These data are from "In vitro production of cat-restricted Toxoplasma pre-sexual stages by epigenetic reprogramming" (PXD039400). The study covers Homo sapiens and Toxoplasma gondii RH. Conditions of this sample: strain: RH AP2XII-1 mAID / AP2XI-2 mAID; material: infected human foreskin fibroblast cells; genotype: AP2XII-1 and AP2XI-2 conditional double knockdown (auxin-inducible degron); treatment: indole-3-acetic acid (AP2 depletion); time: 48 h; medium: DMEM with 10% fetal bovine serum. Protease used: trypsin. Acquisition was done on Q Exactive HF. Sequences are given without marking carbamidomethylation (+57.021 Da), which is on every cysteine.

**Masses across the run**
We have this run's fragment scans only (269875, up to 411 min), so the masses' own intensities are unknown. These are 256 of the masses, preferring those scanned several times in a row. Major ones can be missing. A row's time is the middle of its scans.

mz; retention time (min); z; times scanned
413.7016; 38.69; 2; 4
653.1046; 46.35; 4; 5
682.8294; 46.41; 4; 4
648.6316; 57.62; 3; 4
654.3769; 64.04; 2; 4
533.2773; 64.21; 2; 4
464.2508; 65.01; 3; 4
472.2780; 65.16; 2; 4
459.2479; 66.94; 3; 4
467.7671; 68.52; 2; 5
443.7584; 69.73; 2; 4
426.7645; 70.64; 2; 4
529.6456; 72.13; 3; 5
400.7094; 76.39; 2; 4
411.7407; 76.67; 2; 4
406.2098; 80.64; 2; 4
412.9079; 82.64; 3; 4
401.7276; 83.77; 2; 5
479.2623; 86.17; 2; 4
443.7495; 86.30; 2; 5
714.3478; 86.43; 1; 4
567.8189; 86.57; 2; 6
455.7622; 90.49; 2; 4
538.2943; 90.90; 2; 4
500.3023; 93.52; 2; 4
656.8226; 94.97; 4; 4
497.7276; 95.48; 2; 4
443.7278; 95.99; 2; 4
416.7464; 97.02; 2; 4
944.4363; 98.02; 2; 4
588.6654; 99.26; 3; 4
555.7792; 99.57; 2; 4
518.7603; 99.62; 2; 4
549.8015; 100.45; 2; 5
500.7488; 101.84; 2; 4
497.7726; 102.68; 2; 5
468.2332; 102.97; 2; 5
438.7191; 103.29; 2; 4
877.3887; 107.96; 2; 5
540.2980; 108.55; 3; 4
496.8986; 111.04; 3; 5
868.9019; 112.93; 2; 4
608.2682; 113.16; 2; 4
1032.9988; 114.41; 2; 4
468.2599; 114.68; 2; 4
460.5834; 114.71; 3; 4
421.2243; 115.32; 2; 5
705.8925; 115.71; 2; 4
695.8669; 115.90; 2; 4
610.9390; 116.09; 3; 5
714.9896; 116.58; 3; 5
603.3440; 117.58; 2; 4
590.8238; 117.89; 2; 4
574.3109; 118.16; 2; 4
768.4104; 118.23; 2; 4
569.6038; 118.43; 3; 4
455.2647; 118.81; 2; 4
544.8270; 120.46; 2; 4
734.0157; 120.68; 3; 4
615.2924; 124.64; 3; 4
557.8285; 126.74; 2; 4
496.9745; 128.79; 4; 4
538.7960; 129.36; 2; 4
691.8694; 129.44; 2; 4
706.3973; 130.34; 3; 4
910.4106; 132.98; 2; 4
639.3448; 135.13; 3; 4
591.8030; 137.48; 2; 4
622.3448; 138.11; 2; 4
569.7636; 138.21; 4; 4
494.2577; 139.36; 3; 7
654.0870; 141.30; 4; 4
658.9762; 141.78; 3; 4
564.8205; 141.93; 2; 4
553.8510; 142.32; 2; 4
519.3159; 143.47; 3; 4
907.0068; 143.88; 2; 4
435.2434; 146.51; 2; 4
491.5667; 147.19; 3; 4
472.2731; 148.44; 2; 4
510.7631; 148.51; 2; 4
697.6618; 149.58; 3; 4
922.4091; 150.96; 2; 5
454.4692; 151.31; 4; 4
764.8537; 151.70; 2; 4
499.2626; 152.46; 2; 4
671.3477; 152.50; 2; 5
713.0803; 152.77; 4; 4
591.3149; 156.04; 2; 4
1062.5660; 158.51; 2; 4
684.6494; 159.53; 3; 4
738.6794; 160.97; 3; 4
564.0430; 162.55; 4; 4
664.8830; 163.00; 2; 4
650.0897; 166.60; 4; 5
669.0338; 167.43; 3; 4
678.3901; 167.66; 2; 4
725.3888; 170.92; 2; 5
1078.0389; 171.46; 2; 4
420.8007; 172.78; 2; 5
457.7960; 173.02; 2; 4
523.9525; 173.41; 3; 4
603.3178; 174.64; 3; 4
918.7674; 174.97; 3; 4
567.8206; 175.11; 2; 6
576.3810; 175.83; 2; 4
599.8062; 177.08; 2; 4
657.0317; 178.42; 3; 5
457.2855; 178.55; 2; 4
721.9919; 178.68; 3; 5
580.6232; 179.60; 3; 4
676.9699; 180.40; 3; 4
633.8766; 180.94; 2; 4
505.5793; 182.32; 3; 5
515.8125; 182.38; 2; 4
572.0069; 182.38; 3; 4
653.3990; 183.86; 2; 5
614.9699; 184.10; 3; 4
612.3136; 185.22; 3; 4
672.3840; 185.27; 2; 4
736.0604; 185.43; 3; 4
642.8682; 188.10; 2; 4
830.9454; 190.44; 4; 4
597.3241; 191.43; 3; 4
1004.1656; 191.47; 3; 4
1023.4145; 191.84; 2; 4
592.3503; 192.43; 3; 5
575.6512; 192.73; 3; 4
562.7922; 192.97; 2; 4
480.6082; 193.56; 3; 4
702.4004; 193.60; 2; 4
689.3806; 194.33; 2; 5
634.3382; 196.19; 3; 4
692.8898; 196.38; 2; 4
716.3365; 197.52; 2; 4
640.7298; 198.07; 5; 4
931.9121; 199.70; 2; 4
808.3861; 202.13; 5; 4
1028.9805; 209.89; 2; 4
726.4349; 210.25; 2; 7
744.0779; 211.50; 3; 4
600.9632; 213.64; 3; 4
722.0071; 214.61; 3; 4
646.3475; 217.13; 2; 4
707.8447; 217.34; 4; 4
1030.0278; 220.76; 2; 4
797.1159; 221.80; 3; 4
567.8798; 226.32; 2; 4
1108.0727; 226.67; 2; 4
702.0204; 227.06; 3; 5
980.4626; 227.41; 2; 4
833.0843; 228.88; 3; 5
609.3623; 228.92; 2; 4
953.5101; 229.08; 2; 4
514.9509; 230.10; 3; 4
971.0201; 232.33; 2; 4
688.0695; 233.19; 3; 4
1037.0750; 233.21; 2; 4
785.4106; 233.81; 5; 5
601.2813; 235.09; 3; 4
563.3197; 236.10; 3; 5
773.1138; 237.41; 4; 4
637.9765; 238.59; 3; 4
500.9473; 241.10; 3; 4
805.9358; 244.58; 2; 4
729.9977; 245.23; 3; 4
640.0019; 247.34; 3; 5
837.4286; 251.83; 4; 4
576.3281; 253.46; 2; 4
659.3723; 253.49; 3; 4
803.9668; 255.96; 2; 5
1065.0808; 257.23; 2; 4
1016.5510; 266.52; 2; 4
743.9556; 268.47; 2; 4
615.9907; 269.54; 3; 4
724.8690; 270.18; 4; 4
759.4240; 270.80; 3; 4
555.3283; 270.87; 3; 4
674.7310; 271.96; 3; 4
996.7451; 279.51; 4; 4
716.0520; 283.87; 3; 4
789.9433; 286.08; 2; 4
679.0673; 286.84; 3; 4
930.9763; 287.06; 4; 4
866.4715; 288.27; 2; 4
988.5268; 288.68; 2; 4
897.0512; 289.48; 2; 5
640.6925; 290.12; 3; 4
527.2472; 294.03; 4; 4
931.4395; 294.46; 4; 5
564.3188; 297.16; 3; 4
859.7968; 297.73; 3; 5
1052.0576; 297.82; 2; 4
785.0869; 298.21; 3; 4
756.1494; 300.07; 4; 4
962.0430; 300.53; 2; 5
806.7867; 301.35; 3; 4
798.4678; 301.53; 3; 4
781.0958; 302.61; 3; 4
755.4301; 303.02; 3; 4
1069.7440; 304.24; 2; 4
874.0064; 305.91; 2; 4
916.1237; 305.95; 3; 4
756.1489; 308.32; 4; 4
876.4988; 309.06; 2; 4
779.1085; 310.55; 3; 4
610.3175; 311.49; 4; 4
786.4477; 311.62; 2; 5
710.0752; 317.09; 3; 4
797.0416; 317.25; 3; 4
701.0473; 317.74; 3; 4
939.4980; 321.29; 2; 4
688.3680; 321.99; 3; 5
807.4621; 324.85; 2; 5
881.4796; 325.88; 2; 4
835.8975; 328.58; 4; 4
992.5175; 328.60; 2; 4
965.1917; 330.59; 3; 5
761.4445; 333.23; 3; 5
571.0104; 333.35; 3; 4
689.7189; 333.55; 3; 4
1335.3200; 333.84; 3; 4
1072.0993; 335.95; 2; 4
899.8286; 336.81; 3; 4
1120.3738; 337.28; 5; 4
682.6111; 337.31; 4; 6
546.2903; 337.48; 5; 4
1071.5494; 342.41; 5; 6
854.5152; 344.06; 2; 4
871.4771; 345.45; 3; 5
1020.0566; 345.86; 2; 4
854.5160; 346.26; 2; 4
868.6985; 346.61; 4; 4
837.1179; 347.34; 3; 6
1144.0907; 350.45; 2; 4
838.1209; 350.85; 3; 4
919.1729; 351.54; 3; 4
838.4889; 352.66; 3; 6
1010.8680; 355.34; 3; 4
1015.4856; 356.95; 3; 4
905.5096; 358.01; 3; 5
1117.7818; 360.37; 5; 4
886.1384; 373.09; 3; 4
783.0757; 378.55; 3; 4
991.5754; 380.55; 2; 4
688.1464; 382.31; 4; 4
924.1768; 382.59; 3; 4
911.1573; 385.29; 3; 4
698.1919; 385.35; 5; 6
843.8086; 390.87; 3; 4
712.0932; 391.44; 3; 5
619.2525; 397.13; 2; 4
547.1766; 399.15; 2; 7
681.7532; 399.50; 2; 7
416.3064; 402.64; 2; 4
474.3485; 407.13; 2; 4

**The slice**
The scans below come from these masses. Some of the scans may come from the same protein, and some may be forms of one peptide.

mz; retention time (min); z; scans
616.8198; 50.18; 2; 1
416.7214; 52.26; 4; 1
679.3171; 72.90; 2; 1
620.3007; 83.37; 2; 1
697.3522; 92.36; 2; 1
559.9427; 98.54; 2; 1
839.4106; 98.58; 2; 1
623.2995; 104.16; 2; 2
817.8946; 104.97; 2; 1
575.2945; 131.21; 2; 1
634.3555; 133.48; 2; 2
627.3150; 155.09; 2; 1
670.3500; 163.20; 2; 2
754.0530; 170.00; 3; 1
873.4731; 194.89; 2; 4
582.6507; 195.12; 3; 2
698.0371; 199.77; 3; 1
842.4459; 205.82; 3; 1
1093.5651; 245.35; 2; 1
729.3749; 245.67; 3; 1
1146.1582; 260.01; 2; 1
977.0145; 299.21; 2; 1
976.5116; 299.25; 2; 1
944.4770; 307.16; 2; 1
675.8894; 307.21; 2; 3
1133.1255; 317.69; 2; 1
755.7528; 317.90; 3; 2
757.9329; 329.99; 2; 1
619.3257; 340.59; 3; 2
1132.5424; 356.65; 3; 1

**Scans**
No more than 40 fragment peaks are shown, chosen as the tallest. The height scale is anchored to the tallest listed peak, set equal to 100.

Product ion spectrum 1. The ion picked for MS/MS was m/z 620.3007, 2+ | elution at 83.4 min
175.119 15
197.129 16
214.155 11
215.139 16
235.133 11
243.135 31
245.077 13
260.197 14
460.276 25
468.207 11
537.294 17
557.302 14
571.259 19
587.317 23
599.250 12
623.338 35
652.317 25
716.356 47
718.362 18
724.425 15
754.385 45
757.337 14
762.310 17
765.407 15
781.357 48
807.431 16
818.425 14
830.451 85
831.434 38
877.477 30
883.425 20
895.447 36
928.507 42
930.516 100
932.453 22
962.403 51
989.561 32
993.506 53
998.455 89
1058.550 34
Peak identities: y2 (260.197) | y4 (460.276) | y5 (623.338) | y6 (754.385) | y7 (883.425) | y8 (998.455) | b4-H2O (468.207) | b5-H2O (599.250) | b6-H2O (762.310) | b8-H2O (962.403) | a2 (214.155)
Possible identities: {"QIDEMYAELK": "near certain"}
Source protein: AMP-binding enzyme domain-containing protein (BN1205_004020, B9QDD7, Toxoplasma gondii)

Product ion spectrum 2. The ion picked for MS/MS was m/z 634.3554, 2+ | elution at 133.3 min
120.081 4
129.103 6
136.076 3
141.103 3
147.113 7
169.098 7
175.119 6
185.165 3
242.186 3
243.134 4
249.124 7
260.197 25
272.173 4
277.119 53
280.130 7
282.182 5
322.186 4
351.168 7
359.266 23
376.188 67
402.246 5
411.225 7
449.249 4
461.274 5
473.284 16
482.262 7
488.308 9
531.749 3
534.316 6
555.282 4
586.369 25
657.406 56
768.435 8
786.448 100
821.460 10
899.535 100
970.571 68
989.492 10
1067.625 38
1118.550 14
Peak identities: y1 (175.119) | y3 (402.246) | y4 (473.284) | y5 (586.369) | y6 (657.406) | y7 (786.448) | y8 (899.535) | y9 (970.571) | y10 (1067.625) | y10++ (534.316) | b5 (482.262) | y7-H2O (768.435) | b3-H2O (280.130) | b4-H2O (351.168) | internal AP-CO (141.103) | internal AP (169.098) | internal LE (243.134) | internal PAL (282.182) | internal PALE (411.225)
Possible identities: {"EAPALEALALNR": "near certain"}
Source protein: Transcription elongation factor SPT6 (BN1205_092990, B6K9Y2, Toxoplasma gondii)

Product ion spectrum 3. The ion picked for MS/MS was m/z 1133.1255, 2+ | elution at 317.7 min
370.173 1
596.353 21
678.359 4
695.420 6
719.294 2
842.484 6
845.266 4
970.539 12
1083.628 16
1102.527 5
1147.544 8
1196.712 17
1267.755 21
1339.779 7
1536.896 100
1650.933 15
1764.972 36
Peak identities: y6 (596.353) | y7 (695.420) | y8 (842.484) | y9 (970.539) | y10 (1083.628) | y11 (1196.712) | y12 (1267.755) | y15 (1536.896) | y16 (1650.933) | y18 (1764.972) | b5-H2O (370.173)
Possible identities: {"GSTAALGGNPTAALLQFVPGLGPR": "very likely"}
Source protein: Transcription elongation factor SPT6 (BN1205_092990, B6K9Y2, Toxoplasma gondii)

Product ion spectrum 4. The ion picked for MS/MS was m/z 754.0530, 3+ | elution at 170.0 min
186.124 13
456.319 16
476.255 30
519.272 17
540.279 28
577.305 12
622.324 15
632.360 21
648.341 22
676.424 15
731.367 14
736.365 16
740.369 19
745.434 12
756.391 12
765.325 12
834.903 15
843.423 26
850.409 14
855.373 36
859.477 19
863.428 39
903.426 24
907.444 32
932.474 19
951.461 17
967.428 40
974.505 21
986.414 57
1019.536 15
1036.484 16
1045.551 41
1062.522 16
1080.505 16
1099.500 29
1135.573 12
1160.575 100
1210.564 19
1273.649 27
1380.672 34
Peak identities: y4 (476.255) | y5 (577.305) | y6 (648.341) | y16++ (843.423) | y16-NH3++ (834.903) | a2 (186.124)
Possible identities: {"NVFLTPHAFTAENGLATPTMK": "very likely"}
Source protein: AMP-binding enzyme domain-containing protein (BN1205_004020, B9QDD7, Toxoplasma gondii)

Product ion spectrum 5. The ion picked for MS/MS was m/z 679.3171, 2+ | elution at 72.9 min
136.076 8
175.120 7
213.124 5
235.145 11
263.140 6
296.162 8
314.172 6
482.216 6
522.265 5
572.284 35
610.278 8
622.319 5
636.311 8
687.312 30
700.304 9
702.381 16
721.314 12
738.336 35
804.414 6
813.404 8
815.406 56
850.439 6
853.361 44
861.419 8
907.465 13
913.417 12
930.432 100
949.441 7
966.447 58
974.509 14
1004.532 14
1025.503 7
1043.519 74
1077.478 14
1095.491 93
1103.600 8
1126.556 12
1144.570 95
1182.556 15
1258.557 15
Peak identities: y1 (175.120) | y3 (482.216) | y4 (610.278) | y5 (738.336) | y6 (853.361) | y7 (966.447) | y8 (1095.491) | y9 (1258.557) | b2 (263.140) | y5-NH3 (721.314) | y8-H2O (1077.478) | a2 (235.145) | Imm-Y (136.076)
Possible identities: {"VYELDQQFCR": "near certain"}
Source protein: Transcription elongation factor SPT6 (BN1205_092990, B6K9Y2, Toxoplasma gondii)

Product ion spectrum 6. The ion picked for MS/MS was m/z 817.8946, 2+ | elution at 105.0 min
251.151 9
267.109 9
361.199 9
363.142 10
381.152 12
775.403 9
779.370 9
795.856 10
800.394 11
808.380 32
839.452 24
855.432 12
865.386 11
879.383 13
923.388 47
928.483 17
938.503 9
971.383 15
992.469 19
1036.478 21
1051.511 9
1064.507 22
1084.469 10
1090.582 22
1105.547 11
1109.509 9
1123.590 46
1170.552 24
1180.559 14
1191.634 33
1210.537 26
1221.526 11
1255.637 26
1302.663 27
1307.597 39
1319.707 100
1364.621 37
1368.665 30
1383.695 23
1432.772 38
Peak identities: y7 (839.452) | y8 (938.503) | y10 (1123.590) | y12 (1368.665) | b2 (267.109) | b3 (381.152) | b3-H2O (363.142)
Possible identities: {"EHNMGQVSYTDLLK": "very likely"}
Source protein: AMP-binding enzyme domain-containing protein (BN1205_004020, B9QDD7, Toxoplasma gondii)

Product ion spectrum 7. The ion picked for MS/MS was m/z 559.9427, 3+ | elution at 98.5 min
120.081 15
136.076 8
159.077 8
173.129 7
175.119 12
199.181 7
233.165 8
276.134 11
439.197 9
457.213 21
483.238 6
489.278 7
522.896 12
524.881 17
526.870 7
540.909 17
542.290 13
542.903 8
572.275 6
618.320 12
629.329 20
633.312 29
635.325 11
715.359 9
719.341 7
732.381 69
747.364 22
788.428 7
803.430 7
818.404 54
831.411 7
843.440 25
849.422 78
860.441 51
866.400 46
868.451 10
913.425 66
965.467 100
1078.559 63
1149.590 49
Peak identities: y1 (175.119) | y4 (489.278) | y5 (618.320) | y6 (747.364) | y7 (818.404) | y8 (965.467) | y8++ (483.238) | y9 (1078.559) | y10 (1149.590) | a2 (159.077) | Imm-F (120.081)
Possible identities: {"DAGGEVALFAEEEGKR": "near certain"}
Source protein: Transcription elongation factor SPT6 (BN1205_092990, B6K9Y2, Toxoplasma gondii)

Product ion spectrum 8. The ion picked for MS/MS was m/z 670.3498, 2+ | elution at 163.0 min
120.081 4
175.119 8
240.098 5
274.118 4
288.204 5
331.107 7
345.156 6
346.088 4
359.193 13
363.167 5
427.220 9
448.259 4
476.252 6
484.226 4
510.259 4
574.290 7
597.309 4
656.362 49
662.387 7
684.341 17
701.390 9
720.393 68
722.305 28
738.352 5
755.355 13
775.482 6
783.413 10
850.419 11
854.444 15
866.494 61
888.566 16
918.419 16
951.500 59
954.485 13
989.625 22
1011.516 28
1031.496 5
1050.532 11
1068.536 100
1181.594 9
Peak identities: y6 (720.393) | y8 (954.485) | y9 (1011.516) | y10 (1068.536) | y7-NH3 (850.419) | y10-H2O (1050.532) | internal PSLE (427.220) | internal PSLEF (574.290) | Imm-F (120.081)
Possible identities: {"GTIGGSFPSLEFK": "very likely"}
Source protein: AMP-binding enzyme domain-containing protein (BN1205_004020, B9QDD7, Toxoplasma gondii)

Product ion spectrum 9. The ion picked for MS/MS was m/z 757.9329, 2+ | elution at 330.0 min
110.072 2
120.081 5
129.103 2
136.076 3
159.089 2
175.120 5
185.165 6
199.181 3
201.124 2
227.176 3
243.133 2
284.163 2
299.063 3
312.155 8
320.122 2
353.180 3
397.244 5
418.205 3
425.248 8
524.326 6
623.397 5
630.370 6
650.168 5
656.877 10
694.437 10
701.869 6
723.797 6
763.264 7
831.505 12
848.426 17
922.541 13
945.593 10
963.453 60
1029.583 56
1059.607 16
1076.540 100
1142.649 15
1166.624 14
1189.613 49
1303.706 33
Peak identities: y1 (175.120) | y3 (418.205) | y6 (848.426) | y7 (963.453) | y8 (1076.540) | y9 (1189.613) | a2 (185.165) | internal IL-CO (199.181) | internal IL (227.176)
Possible identities: {"VILLLDW[Dioxidation]VLNER": "very likely"}
Source protein: Transcription elongation factor SPT6 (BN1205_092990, B6K9Y2, Toxoplasma gondii)

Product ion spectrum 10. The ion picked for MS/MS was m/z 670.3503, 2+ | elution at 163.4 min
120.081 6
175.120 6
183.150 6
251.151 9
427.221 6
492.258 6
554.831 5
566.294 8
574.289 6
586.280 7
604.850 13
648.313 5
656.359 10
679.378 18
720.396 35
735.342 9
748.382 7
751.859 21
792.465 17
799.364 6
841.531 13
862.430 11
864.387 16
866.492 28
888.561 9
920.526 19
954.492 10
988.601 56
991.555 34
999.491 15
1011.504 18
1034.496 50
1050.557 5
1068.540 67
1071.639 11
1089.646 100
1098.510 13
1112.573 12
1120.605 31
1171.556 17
Same precursor as scan 8 and at about the same time. Shared peaks include that scan's y6, y8, y9 and y10.
Peak identities: y6 (720.396) | y8 (954.492) | y9 (1011.504) | y10 (1068.540) | Imm-F (120.081)
Possible identities: {"GTIGGSFPSLEFK": "very likely"}
Source protein: AMP-binding enzyme domain-containing protein (BN1205_004020, B9QDD7, Toxoplasma gondii)

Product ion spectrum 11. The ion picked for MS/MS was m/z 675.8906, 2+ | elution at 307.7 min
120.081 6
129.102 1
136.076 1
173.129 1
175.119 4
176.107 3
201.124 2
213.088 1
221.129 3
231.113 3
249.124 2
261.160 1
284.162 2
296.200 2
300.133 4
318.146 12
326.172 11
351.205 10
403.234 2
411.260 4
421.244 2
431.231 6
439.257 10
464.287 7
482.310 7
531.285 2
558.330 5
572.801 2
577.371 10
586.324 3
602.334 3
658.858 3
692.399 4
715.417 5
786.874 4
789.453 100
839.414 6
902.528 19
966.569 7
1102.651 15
Peak identities: y3 (351.205) | y4 (464.287) | y5 (577.371) | y6 (692.399) | y7 (789.453) | y8 (902.528) | y10 (1102.651) | b2 (249.124) | y1-H2O (129.102) | b2-H2O (231.113) | b3-H2O (318.146) | b4-H2O (431.231) | a2 (221.129) | internal SL-CO (173.129) | internal SL (201.124) | internal PD (213.088) | internal LF (261.160) | internal IPD (326.172) | internal SLIP (411.260) | internal LIPD (439.257) | internal PDLLF (586.324) | Imm-F (120.081)
Possible identities: {"FTSLIPDLLFGK": "near certain"}
Source protein: AMP-binding enzyme domain-containing protein (BN1205_004020, B9QDD7, Toxoplasma gondii)

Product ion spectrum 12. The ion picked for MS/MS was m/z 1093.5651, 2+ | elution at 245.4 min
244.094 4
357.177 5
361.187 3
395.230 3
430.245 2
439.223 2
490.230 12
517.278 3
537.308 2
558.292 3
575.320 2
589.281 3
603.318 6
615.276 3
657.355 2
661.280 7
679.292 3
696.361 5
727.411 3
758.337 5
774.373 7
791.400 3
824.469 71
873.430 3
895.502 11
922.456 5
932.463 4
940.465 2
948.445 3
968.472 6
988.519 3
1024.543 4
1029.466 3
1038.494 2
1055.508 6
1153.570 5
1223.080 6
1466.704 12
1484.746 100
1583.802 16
Peak identities: y3 (430.245) | y4 (517.278) | y6 (727.411) | y7 (824.469) | y8 (895.502) | y9 (1024.543) | y10 (1153.570) | y13 (1484.746) | y14 (1583.802) | b3 (361.187) | b4 (490.230) | b5 (603.318) | y13-H2O (1466.704) | a5 (575.320) | internal NE (244.094) | internal NEI (357.177) | internal PPIS (395.230) | internal PSFEEA (661.280)
Possible identities: {"FVNEIVPSFEEAPPISPWK": "near certain"}
Source protein: Transcription elongation factor SPT6 (BN1205_092990, B6K9Y2, Toxoplasma gondii)

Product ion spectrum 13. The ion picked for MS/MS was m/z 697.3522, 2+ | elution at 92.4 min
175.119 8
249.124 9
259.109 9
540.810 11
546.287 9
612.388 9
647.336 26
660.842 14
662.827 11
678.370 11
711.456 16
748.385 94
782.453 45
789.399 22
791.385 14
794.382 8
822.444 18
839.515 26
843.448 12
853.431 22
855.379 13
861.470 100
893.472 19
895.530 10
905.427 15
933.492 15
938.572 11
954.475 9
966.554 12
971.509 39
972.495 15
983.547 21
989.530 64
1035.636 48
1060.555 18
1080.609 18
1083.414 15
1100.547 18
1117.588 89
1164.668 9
Peak identities: y1 (175.119) | y4 (546.287) | y5 (647.336) | y6 (748.385) | y7 (861.470) | y8 (989.530) | y10 (1117.588) | y8-NH3 (972.495) | b2-H2O (259.109) | a2 (249.124)
Possible identities: {"EFGAQLTTEELR": "near certain"}
Source protein: Transcription elongation factor SPT6 (BN1205_092990, B6K9Y2, Toxoplasma gondii)
Another precursor seems to contribute: VEEPVQVLQPVR (2+, m/z 696.90): y5 (612.388) | y6 (711.456) | y7 (839.515) | y9 (1035.636)

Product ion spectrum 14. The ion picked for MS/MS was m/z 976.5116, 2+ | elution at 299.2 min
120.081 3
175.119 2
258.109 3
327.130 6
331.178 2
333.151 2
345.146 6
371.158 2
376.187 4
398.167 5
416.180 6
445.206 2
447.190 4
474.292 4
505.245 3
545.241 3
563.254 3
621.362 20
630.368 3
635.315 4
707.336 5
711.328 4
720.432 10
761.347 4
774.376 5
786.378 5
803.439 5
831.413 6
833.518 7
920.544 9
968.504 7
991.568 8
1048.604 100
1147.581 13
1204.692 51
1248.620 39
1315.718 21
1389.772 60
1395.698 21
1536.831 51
Peak identities: y4 (474.292) | y5 (621.362) | y6 (720.432) | y7 (833.518) | y8 (920.544) | y9 (991.568) | y10 (1048.604) | y12 (1204.692) | y14 (1389.772) | y15 (1536.831) | b4 (345.146) | b5 (416.180) | b6 (563.254) | y13-NH3 (1315.718) | b4-H2O (327.130) | b5-H2O (398.167) | b6-H2O (545.241) | internal AAD (258.109) | internal FDL (376.187) | Imm-F (120.081)
Possible identities: {"SAADAFGQGVGASLVFDLVK": "near certain"}
Source protein: Transcription elongation factor SPT6 (BN1205_092990, B6K9Y2, Toxoplasma gondii)

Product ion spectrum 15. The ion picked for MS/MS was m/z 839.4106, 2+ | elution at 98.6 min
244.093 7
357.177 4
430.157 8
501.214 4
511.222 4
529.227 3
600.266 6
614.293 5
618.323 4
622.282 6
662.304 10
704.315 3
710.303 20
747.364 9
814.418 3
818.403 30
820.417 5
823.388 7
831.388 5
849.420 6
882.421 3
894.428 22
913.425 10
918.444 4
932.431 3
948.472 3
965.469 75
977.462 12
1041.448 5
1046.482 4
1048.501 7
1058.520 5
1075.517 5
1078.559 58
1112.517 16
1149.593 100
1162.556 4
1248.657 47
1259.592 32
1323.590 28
Same neutral mass as scan 7, in a different charge state and at about the same time. The peaks in common include scan 7's y5, y6, y7, y8, y9 and y10.
Peak identities: y5 (618.323) | y6 (747.364) | y7 (818.403) | y8 (965.469) | y9 (1078.559) | y10 (1149.593) | y11 (1248.657) | b3 (244.093) | b5 (430.157) | b6 (529.227) | b7 (600.266) | internal GEVA (357.177)
Possible identities: {"DAGGEVALFAEEEGKR": "near certain"}
Source protein: Transcription elongation factor SPT6 (BN1205_092990, B6K9Y2, Toxoplasma gondii)

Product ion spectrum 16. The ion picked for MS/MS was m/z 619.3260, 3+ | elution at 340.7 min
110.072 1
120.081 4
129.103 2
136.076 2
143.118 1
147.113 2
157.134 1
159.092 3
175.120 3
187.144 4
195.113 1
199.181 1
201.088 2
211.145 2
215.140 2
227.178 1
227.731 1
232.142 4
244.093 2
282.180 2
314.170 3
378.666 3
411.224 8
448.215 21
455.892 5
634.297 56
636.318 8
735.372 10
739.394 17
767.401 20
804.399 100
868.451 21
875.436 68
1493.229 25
Peak identities: y1 (175.120) | y2 (232.142) | y4 (448.215) | y5 (634.297) | y7 (804.399) | y8 (875.436) | b2 (215.140) | b7 (739.394) | b8 (868.451) | a2 (187.144) | internal AE (201.088) | internal PL (211.145) | internal QD (244.093) | internal LAE (314.170) | internal PLAE (411.224) | Imm-W (159.092)
Possible identities: {"TLQDPLAELAGLWSEGR": "near certain"}
Source protein: Transcription elongation factor SPT6 (BN1205_092990, B6K9Y2, Toxoplasma gondii)

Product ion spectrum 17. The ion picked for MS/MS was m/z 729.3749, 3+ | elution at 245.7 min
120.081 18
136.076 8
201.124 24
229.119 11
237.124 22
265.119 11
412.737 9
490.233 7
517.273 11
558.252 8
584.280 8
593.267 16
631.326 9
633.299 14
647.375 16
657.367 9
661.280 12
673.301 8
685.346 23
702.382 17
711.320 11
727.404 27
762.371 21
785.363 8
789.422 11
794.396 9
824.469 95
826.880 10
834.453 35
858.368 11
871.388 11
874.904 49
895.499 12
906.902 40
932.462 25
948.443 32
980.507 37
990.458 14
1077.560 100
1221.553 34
The same neutral mass as scan 12, in a different charge state and at about the same time. Shared peaks include that scan's b4, y4, y6, y7 and y8.
Peak identities: y4 (517.273) | y6 (727.404) | y7 (824.469) | y7++ (412.737) | y8 (895.499) | b4 (490.233) | b6 (702.382) | b6-NH3 (685.346) | internal PSFEEA (661.280) | Imm-F (120.081)
Possible identities: {"FVNEIVPSFEEAPPISPWK": "very likely"}
Source protein: Transcription elongation factor SPT6 (BN1205_092990, B6K9Y2, Toxoplasma gondii)

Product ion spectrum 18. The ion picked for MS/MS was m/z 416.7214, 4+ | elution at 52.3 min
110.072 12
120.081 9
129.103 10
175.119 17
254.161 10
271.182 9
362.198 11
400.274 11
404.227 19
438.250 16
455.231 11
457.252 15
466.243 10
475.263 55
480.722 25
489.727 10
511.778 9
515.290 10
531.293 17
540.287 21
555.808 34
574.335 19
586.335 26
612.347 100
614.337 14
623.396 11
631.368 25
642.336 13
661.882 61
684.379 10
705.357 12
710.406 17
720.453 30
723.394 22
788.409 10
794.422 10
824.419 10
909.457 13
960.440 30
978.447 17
Peak identities: y1 (175.119) | y3 (400.274) | y4 (515.290) | y5 (586.335) | y6 (723.394) | y6++ (362.198) | y7 (794.422) | y8 (909.457) | y8++ (455.231) | y9++ (511.778) | y10++ (540.287) | b2 (254.161) | b4 (438.250) | b6 (642.336) | Imm-H (110.072) | Imm-F (120.081)
Possible identities: {"RPPSFGLDAHADKPR": "near certain"}
Source protein: Transcription elongation factor SPT6 (BN1205_092990, B6K9Y2, Toxoplasma gondii)

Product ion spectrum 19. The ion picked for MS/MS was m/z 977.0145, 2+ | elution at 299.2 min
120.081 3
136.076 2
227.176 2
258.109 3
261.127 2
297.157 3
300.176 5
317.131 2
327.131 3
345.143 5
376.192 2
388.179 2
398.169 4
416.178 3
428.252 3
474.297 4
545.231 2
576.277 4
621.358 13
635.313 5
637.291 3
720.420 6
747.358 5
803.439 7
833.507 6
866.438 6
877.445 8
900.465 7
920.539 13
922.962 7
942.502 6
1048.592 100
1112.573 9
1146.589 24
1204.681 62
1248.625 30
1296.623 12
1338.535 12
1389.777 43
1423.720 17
Peak identities: y4 (474.297) | y5 (621.358) | y6 (720.420) | y7 (833.507) | y8 (920.539) | y10 (1048.592) | y12 (1204.681) | y14 (1389.777) | b4 (345.143) | b5 (416.178) | b4-H2O (327.131) | b5-H2O (398.169) | b6-H2O (545.231) | a5 (388.179) | internal AAD (258.109) | Imm-F (120.081)
Possible identities: {"SAADAFGQGVGASLVFDLVK at M+1": "near certain"}
Source protein: Transcription elongation factor SPT6 (BN1205_092990, B6K9Y2, Toxoplasma gondii)

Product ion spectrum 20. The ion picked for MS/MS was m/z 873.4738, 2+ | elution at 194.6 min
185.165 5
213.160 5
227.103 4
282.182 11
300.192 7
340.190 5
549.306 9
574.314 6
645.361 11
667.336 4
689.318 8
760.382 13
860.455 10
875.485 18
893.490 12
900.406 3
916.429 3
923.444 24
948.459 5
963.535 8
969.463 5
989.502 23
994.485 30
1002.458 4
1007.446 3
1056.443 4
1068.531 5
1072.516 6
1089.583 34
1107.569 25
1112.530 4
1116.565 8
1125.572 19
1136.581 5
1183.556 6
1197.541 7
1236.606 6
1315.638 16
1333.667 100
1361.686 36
Peak identities: y6 (574.314) | y7 (645.361) | y8 (760.382) | y9 (923.444) | y10 (994.485) | y11 (1107.569) | y12 (1236.606) | y13 (1333.667) | y13++ (667.336) | b2 (213.160) | b3 (300.192) | b3-H2O (282.182) | a2 (185.165) | internal PE (227.103) | internal PELAYD (689.318)
Possible identities: {"IVSLPELAYDATGATPK": "near certain"}
Source protein: AMP-binding enzyme domain-containing protein (BN1205_004020, B9QDD7, Toxoplasma gondii)

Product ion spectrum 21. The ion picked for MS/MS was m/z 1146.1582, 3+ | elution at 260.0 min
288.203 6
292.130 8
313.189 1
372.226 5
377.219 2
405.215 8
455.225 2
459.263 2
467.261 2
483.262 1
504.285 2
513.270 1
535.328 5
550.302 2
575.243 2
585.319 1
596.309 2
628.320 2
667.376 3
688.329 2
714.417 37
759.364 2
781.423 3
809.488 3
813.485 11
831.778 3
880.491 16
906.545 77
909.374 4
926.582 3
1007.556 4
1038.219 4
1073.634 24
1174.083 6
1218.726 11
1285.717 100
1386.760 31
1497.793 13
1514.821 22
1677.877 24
Peak identities: no assignments
Possible identities: no peptide assigned
Several fragments fit a peptide of similar m/z: SGFLVPVGGGSIVNVPPVLQPAGK (2+, m/z 1145.16): b3 (292.130) | y4 (372.226) | b4 (405.215) | b5 (504.285) | y8 (809.488) | y9 (906.545) | y12 (1218.726)

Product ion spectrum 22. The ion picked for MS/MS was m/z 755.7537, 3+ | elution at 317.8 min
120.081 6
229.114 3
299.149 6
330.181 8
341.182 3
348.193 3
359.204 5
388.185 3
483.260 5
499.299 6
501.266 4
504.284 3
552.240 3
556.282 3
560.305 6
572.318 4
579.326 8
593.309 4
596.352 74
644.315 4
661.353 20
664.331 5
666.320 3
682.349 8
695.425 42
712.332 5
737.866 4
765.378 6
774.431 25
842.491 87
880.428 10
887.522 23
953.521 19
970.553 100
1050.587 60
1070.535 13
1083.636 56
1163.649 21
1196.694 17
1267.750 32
The same neutral mass as scan 3, at another charge and at about the same time. The peaks in common include scan 3's y6, y7, y8, y9, y10, y11 and y12.
Peak identities: y5 (499.299) | y6 (596.352) | y7 (695.425) | y8 (842.491) | y9 (970.553) | y10 (1083.636) | y11 (1196.694) | y12 (1267.750) | b5 (388.185) | b6 (501.266) | y6-NH3 (579.326) | y9-NH3 (953.521) | b6-H2O (483.260) | b9-NH3 (712.332) | internal PTAA (341.182) | Imm-F (120.081)
Possible identities: {"GSTAALGGNPTAALLQFVPGLGPR": "very likely"}
Source protein: Transcription elongation factor SPT6 (BN1205_092990, B6K9Y2, Toxoplasma gondii)
Another precursor seems to contribute: LSFLYLITGNLEK (2+, m/z 755.93): b3 (348.193) | y5 (560.305) | y6 (661.353) | y8 (887.522) | y9 (1050.587)

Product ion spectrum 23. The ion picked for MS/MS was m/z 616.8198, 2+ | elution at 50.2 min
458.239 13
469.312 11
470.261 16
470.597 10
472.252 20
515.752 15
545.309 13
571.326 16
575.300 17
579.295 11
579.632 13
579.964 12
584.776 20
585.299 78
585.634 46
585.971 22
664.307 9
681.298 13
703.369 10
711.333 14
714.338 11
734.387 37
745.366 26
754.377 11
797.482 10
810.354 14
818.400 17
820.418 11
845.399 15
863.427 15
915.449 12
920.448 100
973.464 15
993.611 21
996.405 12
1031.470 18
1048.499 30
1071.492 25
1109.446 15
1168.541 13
Peak identities: y4 (472.252) | y5 (571.326) | y6 (734.387) | y7 (863.427) | y8 (920.448) | y9 (1048.499) | y9-NH3 (1031.470) | y9-H2O++ (515.752)
Possible identities: {"LAQGEYVAPER": "near certain"}
Source protein: AMP-binding enzyme domain-containing protein (BN1205_004020, B9QDD7, Toxoplasma gondii)
Another precursor seems to contribute: VAGGVHGSLASPDASPTATR (3+, m/z 617.65): y5 (545.309) | y7 (703.369) | y8 (818.400) | y9 (915.449)

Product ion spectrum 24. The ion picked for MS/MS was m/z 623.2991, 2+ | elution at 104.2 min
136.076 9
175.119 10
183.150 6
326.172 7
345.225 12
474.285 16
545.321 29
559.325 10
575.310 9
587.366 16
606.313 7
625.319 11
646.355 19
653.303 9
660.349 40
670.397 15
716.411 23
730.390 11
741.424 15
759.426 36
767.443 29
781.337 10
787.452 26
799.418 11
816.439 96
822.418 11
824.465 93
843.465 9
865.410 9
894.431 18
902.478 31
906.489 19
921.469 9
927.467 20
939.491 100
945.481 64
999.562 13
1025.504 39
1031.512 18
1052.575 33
Peak identities: y1 (175.119) | y3 (474.285) | y4 (545.321) | y5 (660.349) | y7 (816.439) | y8 (945.481) | y7-NH3 (799.418) | y8-H2O (927.467)
Possible identities: {"GGGEEGVDAWLR": "near certain"}
Source protein: Transcription elongation factor SPT6 (BN1205_092990, B6K9Y2, Toxoplasma gondii)

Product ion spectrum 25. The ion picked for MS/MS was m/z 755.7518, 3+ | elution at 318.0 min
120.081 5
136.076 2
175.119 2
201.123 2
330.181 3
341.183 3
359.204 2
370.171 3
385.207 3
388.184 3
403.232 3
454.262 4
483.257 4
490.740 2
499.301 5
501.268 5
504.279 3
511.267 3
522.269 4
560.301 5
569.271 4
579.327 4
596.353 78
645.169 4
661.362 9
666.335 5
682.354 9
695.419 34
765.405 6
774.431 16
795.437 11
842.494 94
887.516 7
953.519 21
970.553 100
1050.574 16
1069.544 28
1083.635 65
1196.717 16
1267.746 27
The same neutral mass as scan 3, at another charge and at about the same time. Recurring here: that scan's y6, y7, y8, y9, y10, y11 and y12.
Peak identities: y1 (175.119) | y5 (499.301) | y6 (596.353) | y7 (695.419) | y8 (842.494) | y9 (970.553) | y10 (1083.635) | y11 (1196.717) | y12 (1267.746) | b5 (388.184) | b6 (501.268) | b13 (1069.544) | y6-NH3 (579.327) | y9-NH3 (953.519) | b5-H2O (370.171) | b6-H2O (483.257) | internal PTAA (341.183) | Imm-F (120.081)
Possible identities: {"GSTAALGGNPTAALLQFVPGLGPR": "very likely"}
Source protein: Transcription elongation factor SPT6 (BN1205_092990, B6K9Y2, Toxoplasma gondii)

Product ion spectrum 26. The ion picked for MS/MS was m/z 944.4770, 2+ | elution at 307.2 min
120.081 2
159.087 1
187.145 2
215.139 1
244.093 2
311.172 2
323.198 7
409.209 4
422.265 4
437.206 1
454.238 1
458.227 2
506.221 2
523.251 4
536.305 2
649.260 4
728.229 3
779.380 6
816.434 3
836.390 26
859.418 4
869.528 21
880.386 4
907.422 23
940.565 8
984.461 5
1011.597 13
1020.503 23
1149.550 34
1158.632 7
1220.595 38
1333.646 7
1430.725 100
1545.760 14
Compared with scan 16, the neutral mass is about 31.98 Da heavier. Shared peaks include that scan's b2. Shifted by that mass: that scan's y7 to 836.390, y8 to 907.422.
Peak identities: y6 (779.380) | y7 (836.390) | y8 (907.422) | y9 (1020.503) | y10 (1149.550) | y11 (1220.595) | y13 (1430.725) | y14 (1545.760) | b2 (215.139) | b4 (458.227) | y5-NH3 (649.260) | a2 (187.145) | internal QD (244.093)
Possible identities: {"TLQDPLAELAGLW[Dioxidation]SEGR": "likely"}
Source protein: Transcription elongation factor SPT6 (BN1205_092990, B6K9Y2, Toxoplasma gondii), if the peptide is right

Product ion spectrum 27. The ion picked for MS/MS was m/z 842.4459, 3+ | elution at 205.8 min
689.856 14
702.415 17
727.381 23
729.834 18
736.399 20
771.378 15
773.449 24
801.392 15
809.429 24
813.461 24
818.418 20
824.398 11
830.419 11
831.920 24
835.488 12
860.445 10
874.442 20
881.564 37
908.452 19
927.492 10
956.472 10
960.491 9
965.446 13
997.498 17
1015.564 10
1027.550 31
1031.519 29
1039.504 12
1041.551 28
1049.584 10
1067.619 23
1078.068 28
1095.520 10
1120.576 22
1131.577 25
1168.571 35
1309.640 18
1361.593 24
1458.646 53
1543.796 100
Peak identities: y7 (702.415) | y8 (773.449) | y10 (1015.564) | y15 (1543.796) | y19++ (1027.550) | y20++ (1078.068) | y16-H2O++ (831.920) | b13-NH3++ (689.856)
Possible identities: {"AGELTLFIHPQTSDELAGSVALQK": "very likely"}
Source protein: Transcription elongation factor SPT6 (BN1205_092990, B6K9Y2, Toxoplasma gondii)

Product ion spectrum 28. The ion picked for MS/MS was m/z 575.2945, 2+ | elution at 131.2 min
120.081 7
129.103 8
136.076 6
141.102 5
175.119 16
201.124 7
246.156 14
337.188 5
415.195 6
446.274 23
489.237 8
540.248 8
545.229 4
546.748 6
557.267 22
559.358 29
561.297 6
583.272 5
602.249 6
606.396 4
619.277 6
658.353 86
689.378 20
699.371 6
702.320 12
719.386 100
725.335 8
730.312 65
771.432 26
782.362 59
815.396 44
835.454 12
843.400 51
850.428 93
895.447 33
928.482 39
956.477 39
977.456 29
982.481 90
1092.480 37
Peak identities: y1 (175.119) | y2 (246.156) | y4 (446.274) | y5 (559.358) | y6 (719.386) | y7 (850.428)
Possible identities: {"EGLMCLSLAR": "near certain"}
Source protein: Transcription elongation factor SPT6 (BN1205_092990, B6K9Y2, Toxoplasma gondii)

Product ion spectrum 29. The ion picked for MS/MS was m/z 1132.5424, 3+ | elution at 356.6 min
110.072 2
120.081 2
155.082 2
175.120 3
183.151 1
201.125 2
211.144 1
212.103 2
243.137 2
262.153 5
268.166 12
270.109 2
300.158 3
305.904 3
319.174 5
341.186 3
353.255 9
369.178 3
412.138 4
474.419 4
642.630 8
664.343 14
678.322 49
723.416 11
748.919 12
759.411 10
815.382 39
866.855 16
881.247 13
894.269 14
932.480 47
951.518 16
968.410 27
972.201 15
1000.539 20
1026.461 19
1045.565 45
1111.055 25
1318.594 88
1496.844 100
Peak identities: y1 (175.120) | y3 (319.174) | y6 (678.322) | y7 (815.382) | y11 (1318.594) | b2 (211.144) | b3 (268.166) | a2 (183.151) | internal PGD (270.109) | internal PGDV (369.178) | Imm-H (110.072) | Imm-F (120.081)
Possible identities: {"LPGLPGDVVANLEAAGDAWCAPFCVHPFDSGR": "toss-up"}
Source protein: Transcription elongation factor SPT6 (BN1205_092990, B6K9Y2, Toxoplasma gondii), if the peptide is right

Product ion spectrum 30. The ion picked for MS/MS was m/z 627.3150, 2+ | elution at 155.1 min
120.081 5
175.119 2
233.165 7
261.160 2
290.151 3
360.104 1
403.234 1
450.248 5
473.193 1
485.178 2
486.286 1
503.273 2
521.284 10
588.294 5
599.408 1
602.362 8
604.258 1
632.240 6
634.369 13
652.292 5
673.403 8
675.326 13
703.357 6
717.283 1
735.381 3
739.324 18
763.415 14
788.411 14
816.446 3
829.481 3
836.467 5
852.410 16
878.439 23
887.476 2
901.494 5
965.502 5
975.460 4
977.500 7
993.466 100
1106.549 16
Peak identities: y1 (175.119) | y4 (450.248) | y5 (521.284) | y6 (634.369) | y7 (763.415) | y8 (878.439) | y9 (993.466) | y10 (1106.549) | b2 (261.160) | y9-H2O (975.460) | a2 (233.165) | internal DDE (360.104) | Imm-F (120.081)
Possible identities: {"FLDDELAGFAR": "near certain"}
Source protein: Transcription elongation factor SPT6 (BN1205_092990, B6K9Y2, Toxoplasma gondii)

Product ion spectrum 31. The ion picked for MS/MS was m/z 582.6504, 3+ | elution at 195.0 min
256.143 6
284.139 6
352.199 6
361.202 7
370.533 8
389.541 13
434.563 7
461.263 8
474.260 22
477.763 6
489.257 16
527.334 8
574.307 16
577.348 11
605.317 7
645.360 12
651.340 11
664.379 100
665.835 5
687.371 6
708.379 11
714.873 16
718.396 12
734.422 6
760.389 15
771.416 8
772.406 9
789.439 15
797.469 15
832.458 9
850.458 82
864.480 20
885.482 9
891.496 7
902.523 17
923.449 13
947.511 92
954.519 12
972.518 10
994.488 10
The same neutral mass as scan 20, in a different charge state and at about the same time. The peaks in common include scan 20's y7, y8, y9 and y10.
Peak identities: y7 (645.360) | y8 (760.389) | y9 (923.449) | y10 (994.488) | y14-H2O++ (714.873)
Possible identities: {"IVSLPELAYDATGATPK": "very likely"}
Source protein: AMP-binding enzyme domain-containing protein (BN1205_004020, B9QDD7, Toxoplasma gondii)

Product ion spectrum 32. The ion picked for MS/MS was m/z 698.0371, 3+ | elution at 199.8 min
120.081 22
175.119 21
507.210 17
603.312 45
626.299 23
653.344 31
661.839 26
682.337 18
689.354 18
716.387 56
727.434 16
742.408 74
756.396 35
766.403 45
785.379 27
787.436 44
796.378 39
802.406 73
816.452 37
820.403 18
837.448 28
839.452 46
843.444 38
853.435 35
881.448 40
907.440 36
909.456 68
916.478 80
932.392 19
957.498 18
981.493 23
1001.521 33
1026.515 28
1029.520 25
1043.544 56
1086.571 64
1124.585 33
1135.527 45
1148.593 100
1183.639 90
Peak identities: y1 (175.119) | y5 (603.312) | y6 (716.387) | y7 (787.436) | y8 (916.478) | y10 (1086.571) | y11 (1183.639) | b6 (682.337) | b7 (796.378) | b8 (909.456) | b12++ (653.344) | y18-NH3++ (981.493)
Possible identities: {"IGLNM[Oxidation]HNIPGLEAIELADR": "near certain"}
Source protein: Transcription elongation factor SPT6 (BN1205_092990, B6K9Y2, Toxoplasma gondii)

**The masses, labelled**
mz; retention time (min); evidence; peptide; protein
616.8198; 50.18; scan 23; LAQGEYVAPER; AMP-binding enzyme domain-containing protein (B9QDD7)
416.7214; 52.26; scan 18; RPPSFGLDAHADKPR; Transcription elongation factor SPT6 (B6K9Y2)
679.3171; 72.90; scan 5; VYELDQQFCR; Transcription elongation factor SPT6 (B6K9Y2)
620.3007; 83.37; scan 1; QIDEMYAELK; AMP-binding enzyme domain-containing protein (B9QDD7)
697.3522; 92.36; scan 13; EFGAQLTTEELR; Transcription elongation factor SPT6 (B6K9Y2)
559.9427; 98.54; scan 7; DAGGEVALFAEEEGKR; Transcription elongation factor SPT6 (B6K9Y2)
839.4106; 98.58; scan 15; DAGGEVALFAEEEGKR; Transcription elongation factor SPT6 (B6K9Y2)
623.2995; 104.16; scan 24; GGGEEGVDAWLR; Transcription elongation factor SPT6 (B6K9Y2)
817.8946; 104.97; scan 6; EHNMGQVSYTDLLK; AMP-binding enzyme domain-containing protein (B9QDD7)
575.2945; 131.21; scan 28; EGLMCLSLAR; Transcription elongation factor SPT6 (B6K9Y2)
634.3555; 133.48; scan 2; EAPALEALALNR; Transcription elongation factor SPT6 (B6K9Y2)
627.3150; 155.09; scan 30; FLDDELAGFAR; Transcription elongation factor SPT6 (B6K9Y2)
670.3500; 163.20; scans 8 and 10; GTIGGSFPSLEFK; AMP-binding enzyme domain-containing protein (B9QDD7)
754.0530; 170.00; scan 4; NVFLTPHAFTAENGLATPTMK; AMP-binding enzyme domain-containing protein (B9QDD7)
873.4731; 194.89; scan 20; IVSLPELAYDATGATPK; AMP-binding enzyme domain-containing protein (B9QDD7)
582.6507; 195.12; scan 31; IVSLPELAYDATGATPK; AMP-binding enzyme domain-containing protein (B9QDD7)
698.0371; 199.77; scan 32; IGLNM[Oxidation]HNIPGLEAIELADR; Transcription elongation factor SPT6 (B6K9Y2)
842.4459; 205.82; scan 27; AGELTLFIHPQTSDELAGSVALQK; Transcription elongation factor SPT6 (B6K9Y2)
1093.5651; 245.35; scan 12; FVNEIVPSFEEAPPISPWK; Transcription elongation factor SPT6 (B6K9Y2)
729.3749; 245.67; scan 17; FVNEIVPSFEEAPPISPWK; Transcription elongation factor SPT6 (B6K9Y2)
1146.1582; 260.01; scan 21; unassigned; -
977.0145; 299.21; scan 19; SAADAFGQGVGASLVFDLVK at M+1; Transcription elongation factor SPT6 (B6K9Y2)
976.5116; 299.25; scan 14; SAADAFGQGVGASLVFDLVK; Transcription elongation factor SPT6 (B6K9Y2)
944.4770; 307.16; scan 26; TLQDPLAELAGLW[Dioxidation]SEGR (uncertain); Transcription elongation factor SPT6 (B6K9Y2), if the peptide is right
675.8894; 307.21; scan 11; FTSLIPDLLFGK; AMP-binding enzyme domain-containing protein (B9QDD7)
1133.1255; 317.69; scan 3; GSTAALGGNPTAALLQFVPGLGPR; Transcription elongation factor SPT6 (B6K9Y2)
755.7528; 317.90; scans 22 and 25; GSTAALGGNPTAALLQFVPGLGPR; Transcription elongation factor SPT6 (B6K9Y2)
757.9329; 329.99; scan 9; VILLLDW[Dioxidation]VLNER; Transcription elongation factor SPT6 (B6K9Y2)
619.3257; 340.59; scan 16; TLQDPLAELAGLWSEGR; Transcription elongation factor SPT6 (B6K9Y2)
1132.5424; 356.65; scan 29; LPGLPGDVVANLEAAGDAWCAPFCVHPFDSGR (uncertain); Transcription elongation factor SPT6 (B6K9Y2), if the peptide is right

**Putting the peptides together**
- Scans 1, 4, 6, 8, 10, 11, 20, 23 and 31: 7 peptides of AMP-binding enzyme domain-containing protein (BN1205_004020, B9QDD7, Toxoplasma gondii). These scans cover residues 496-507, 565-594, 651-661, 703-716, 744-764 and 777-786 of its 793 residues.
- Scans 2, 3, 5, 7, 9, 12, 13, 14, 15, 16, 17, 18, 19, 22, 24, 25, 27, 28, 30 and 32: 15 peptides of Transcription elongation factor SPT6 (BN1205_092990, B6K9Y2, Toxoplasma gondii). These scans cover residues 477-488, 513-524, 550-559, 1109-1124, 1175-1186, 1251-1265, 1334-1352, 1544-1562, 1642-1665, 1688-1719, 1723-1733, 2182-2208 and 2254-2277 of its 3132 residues. Scans 26 and 29 may belong here too.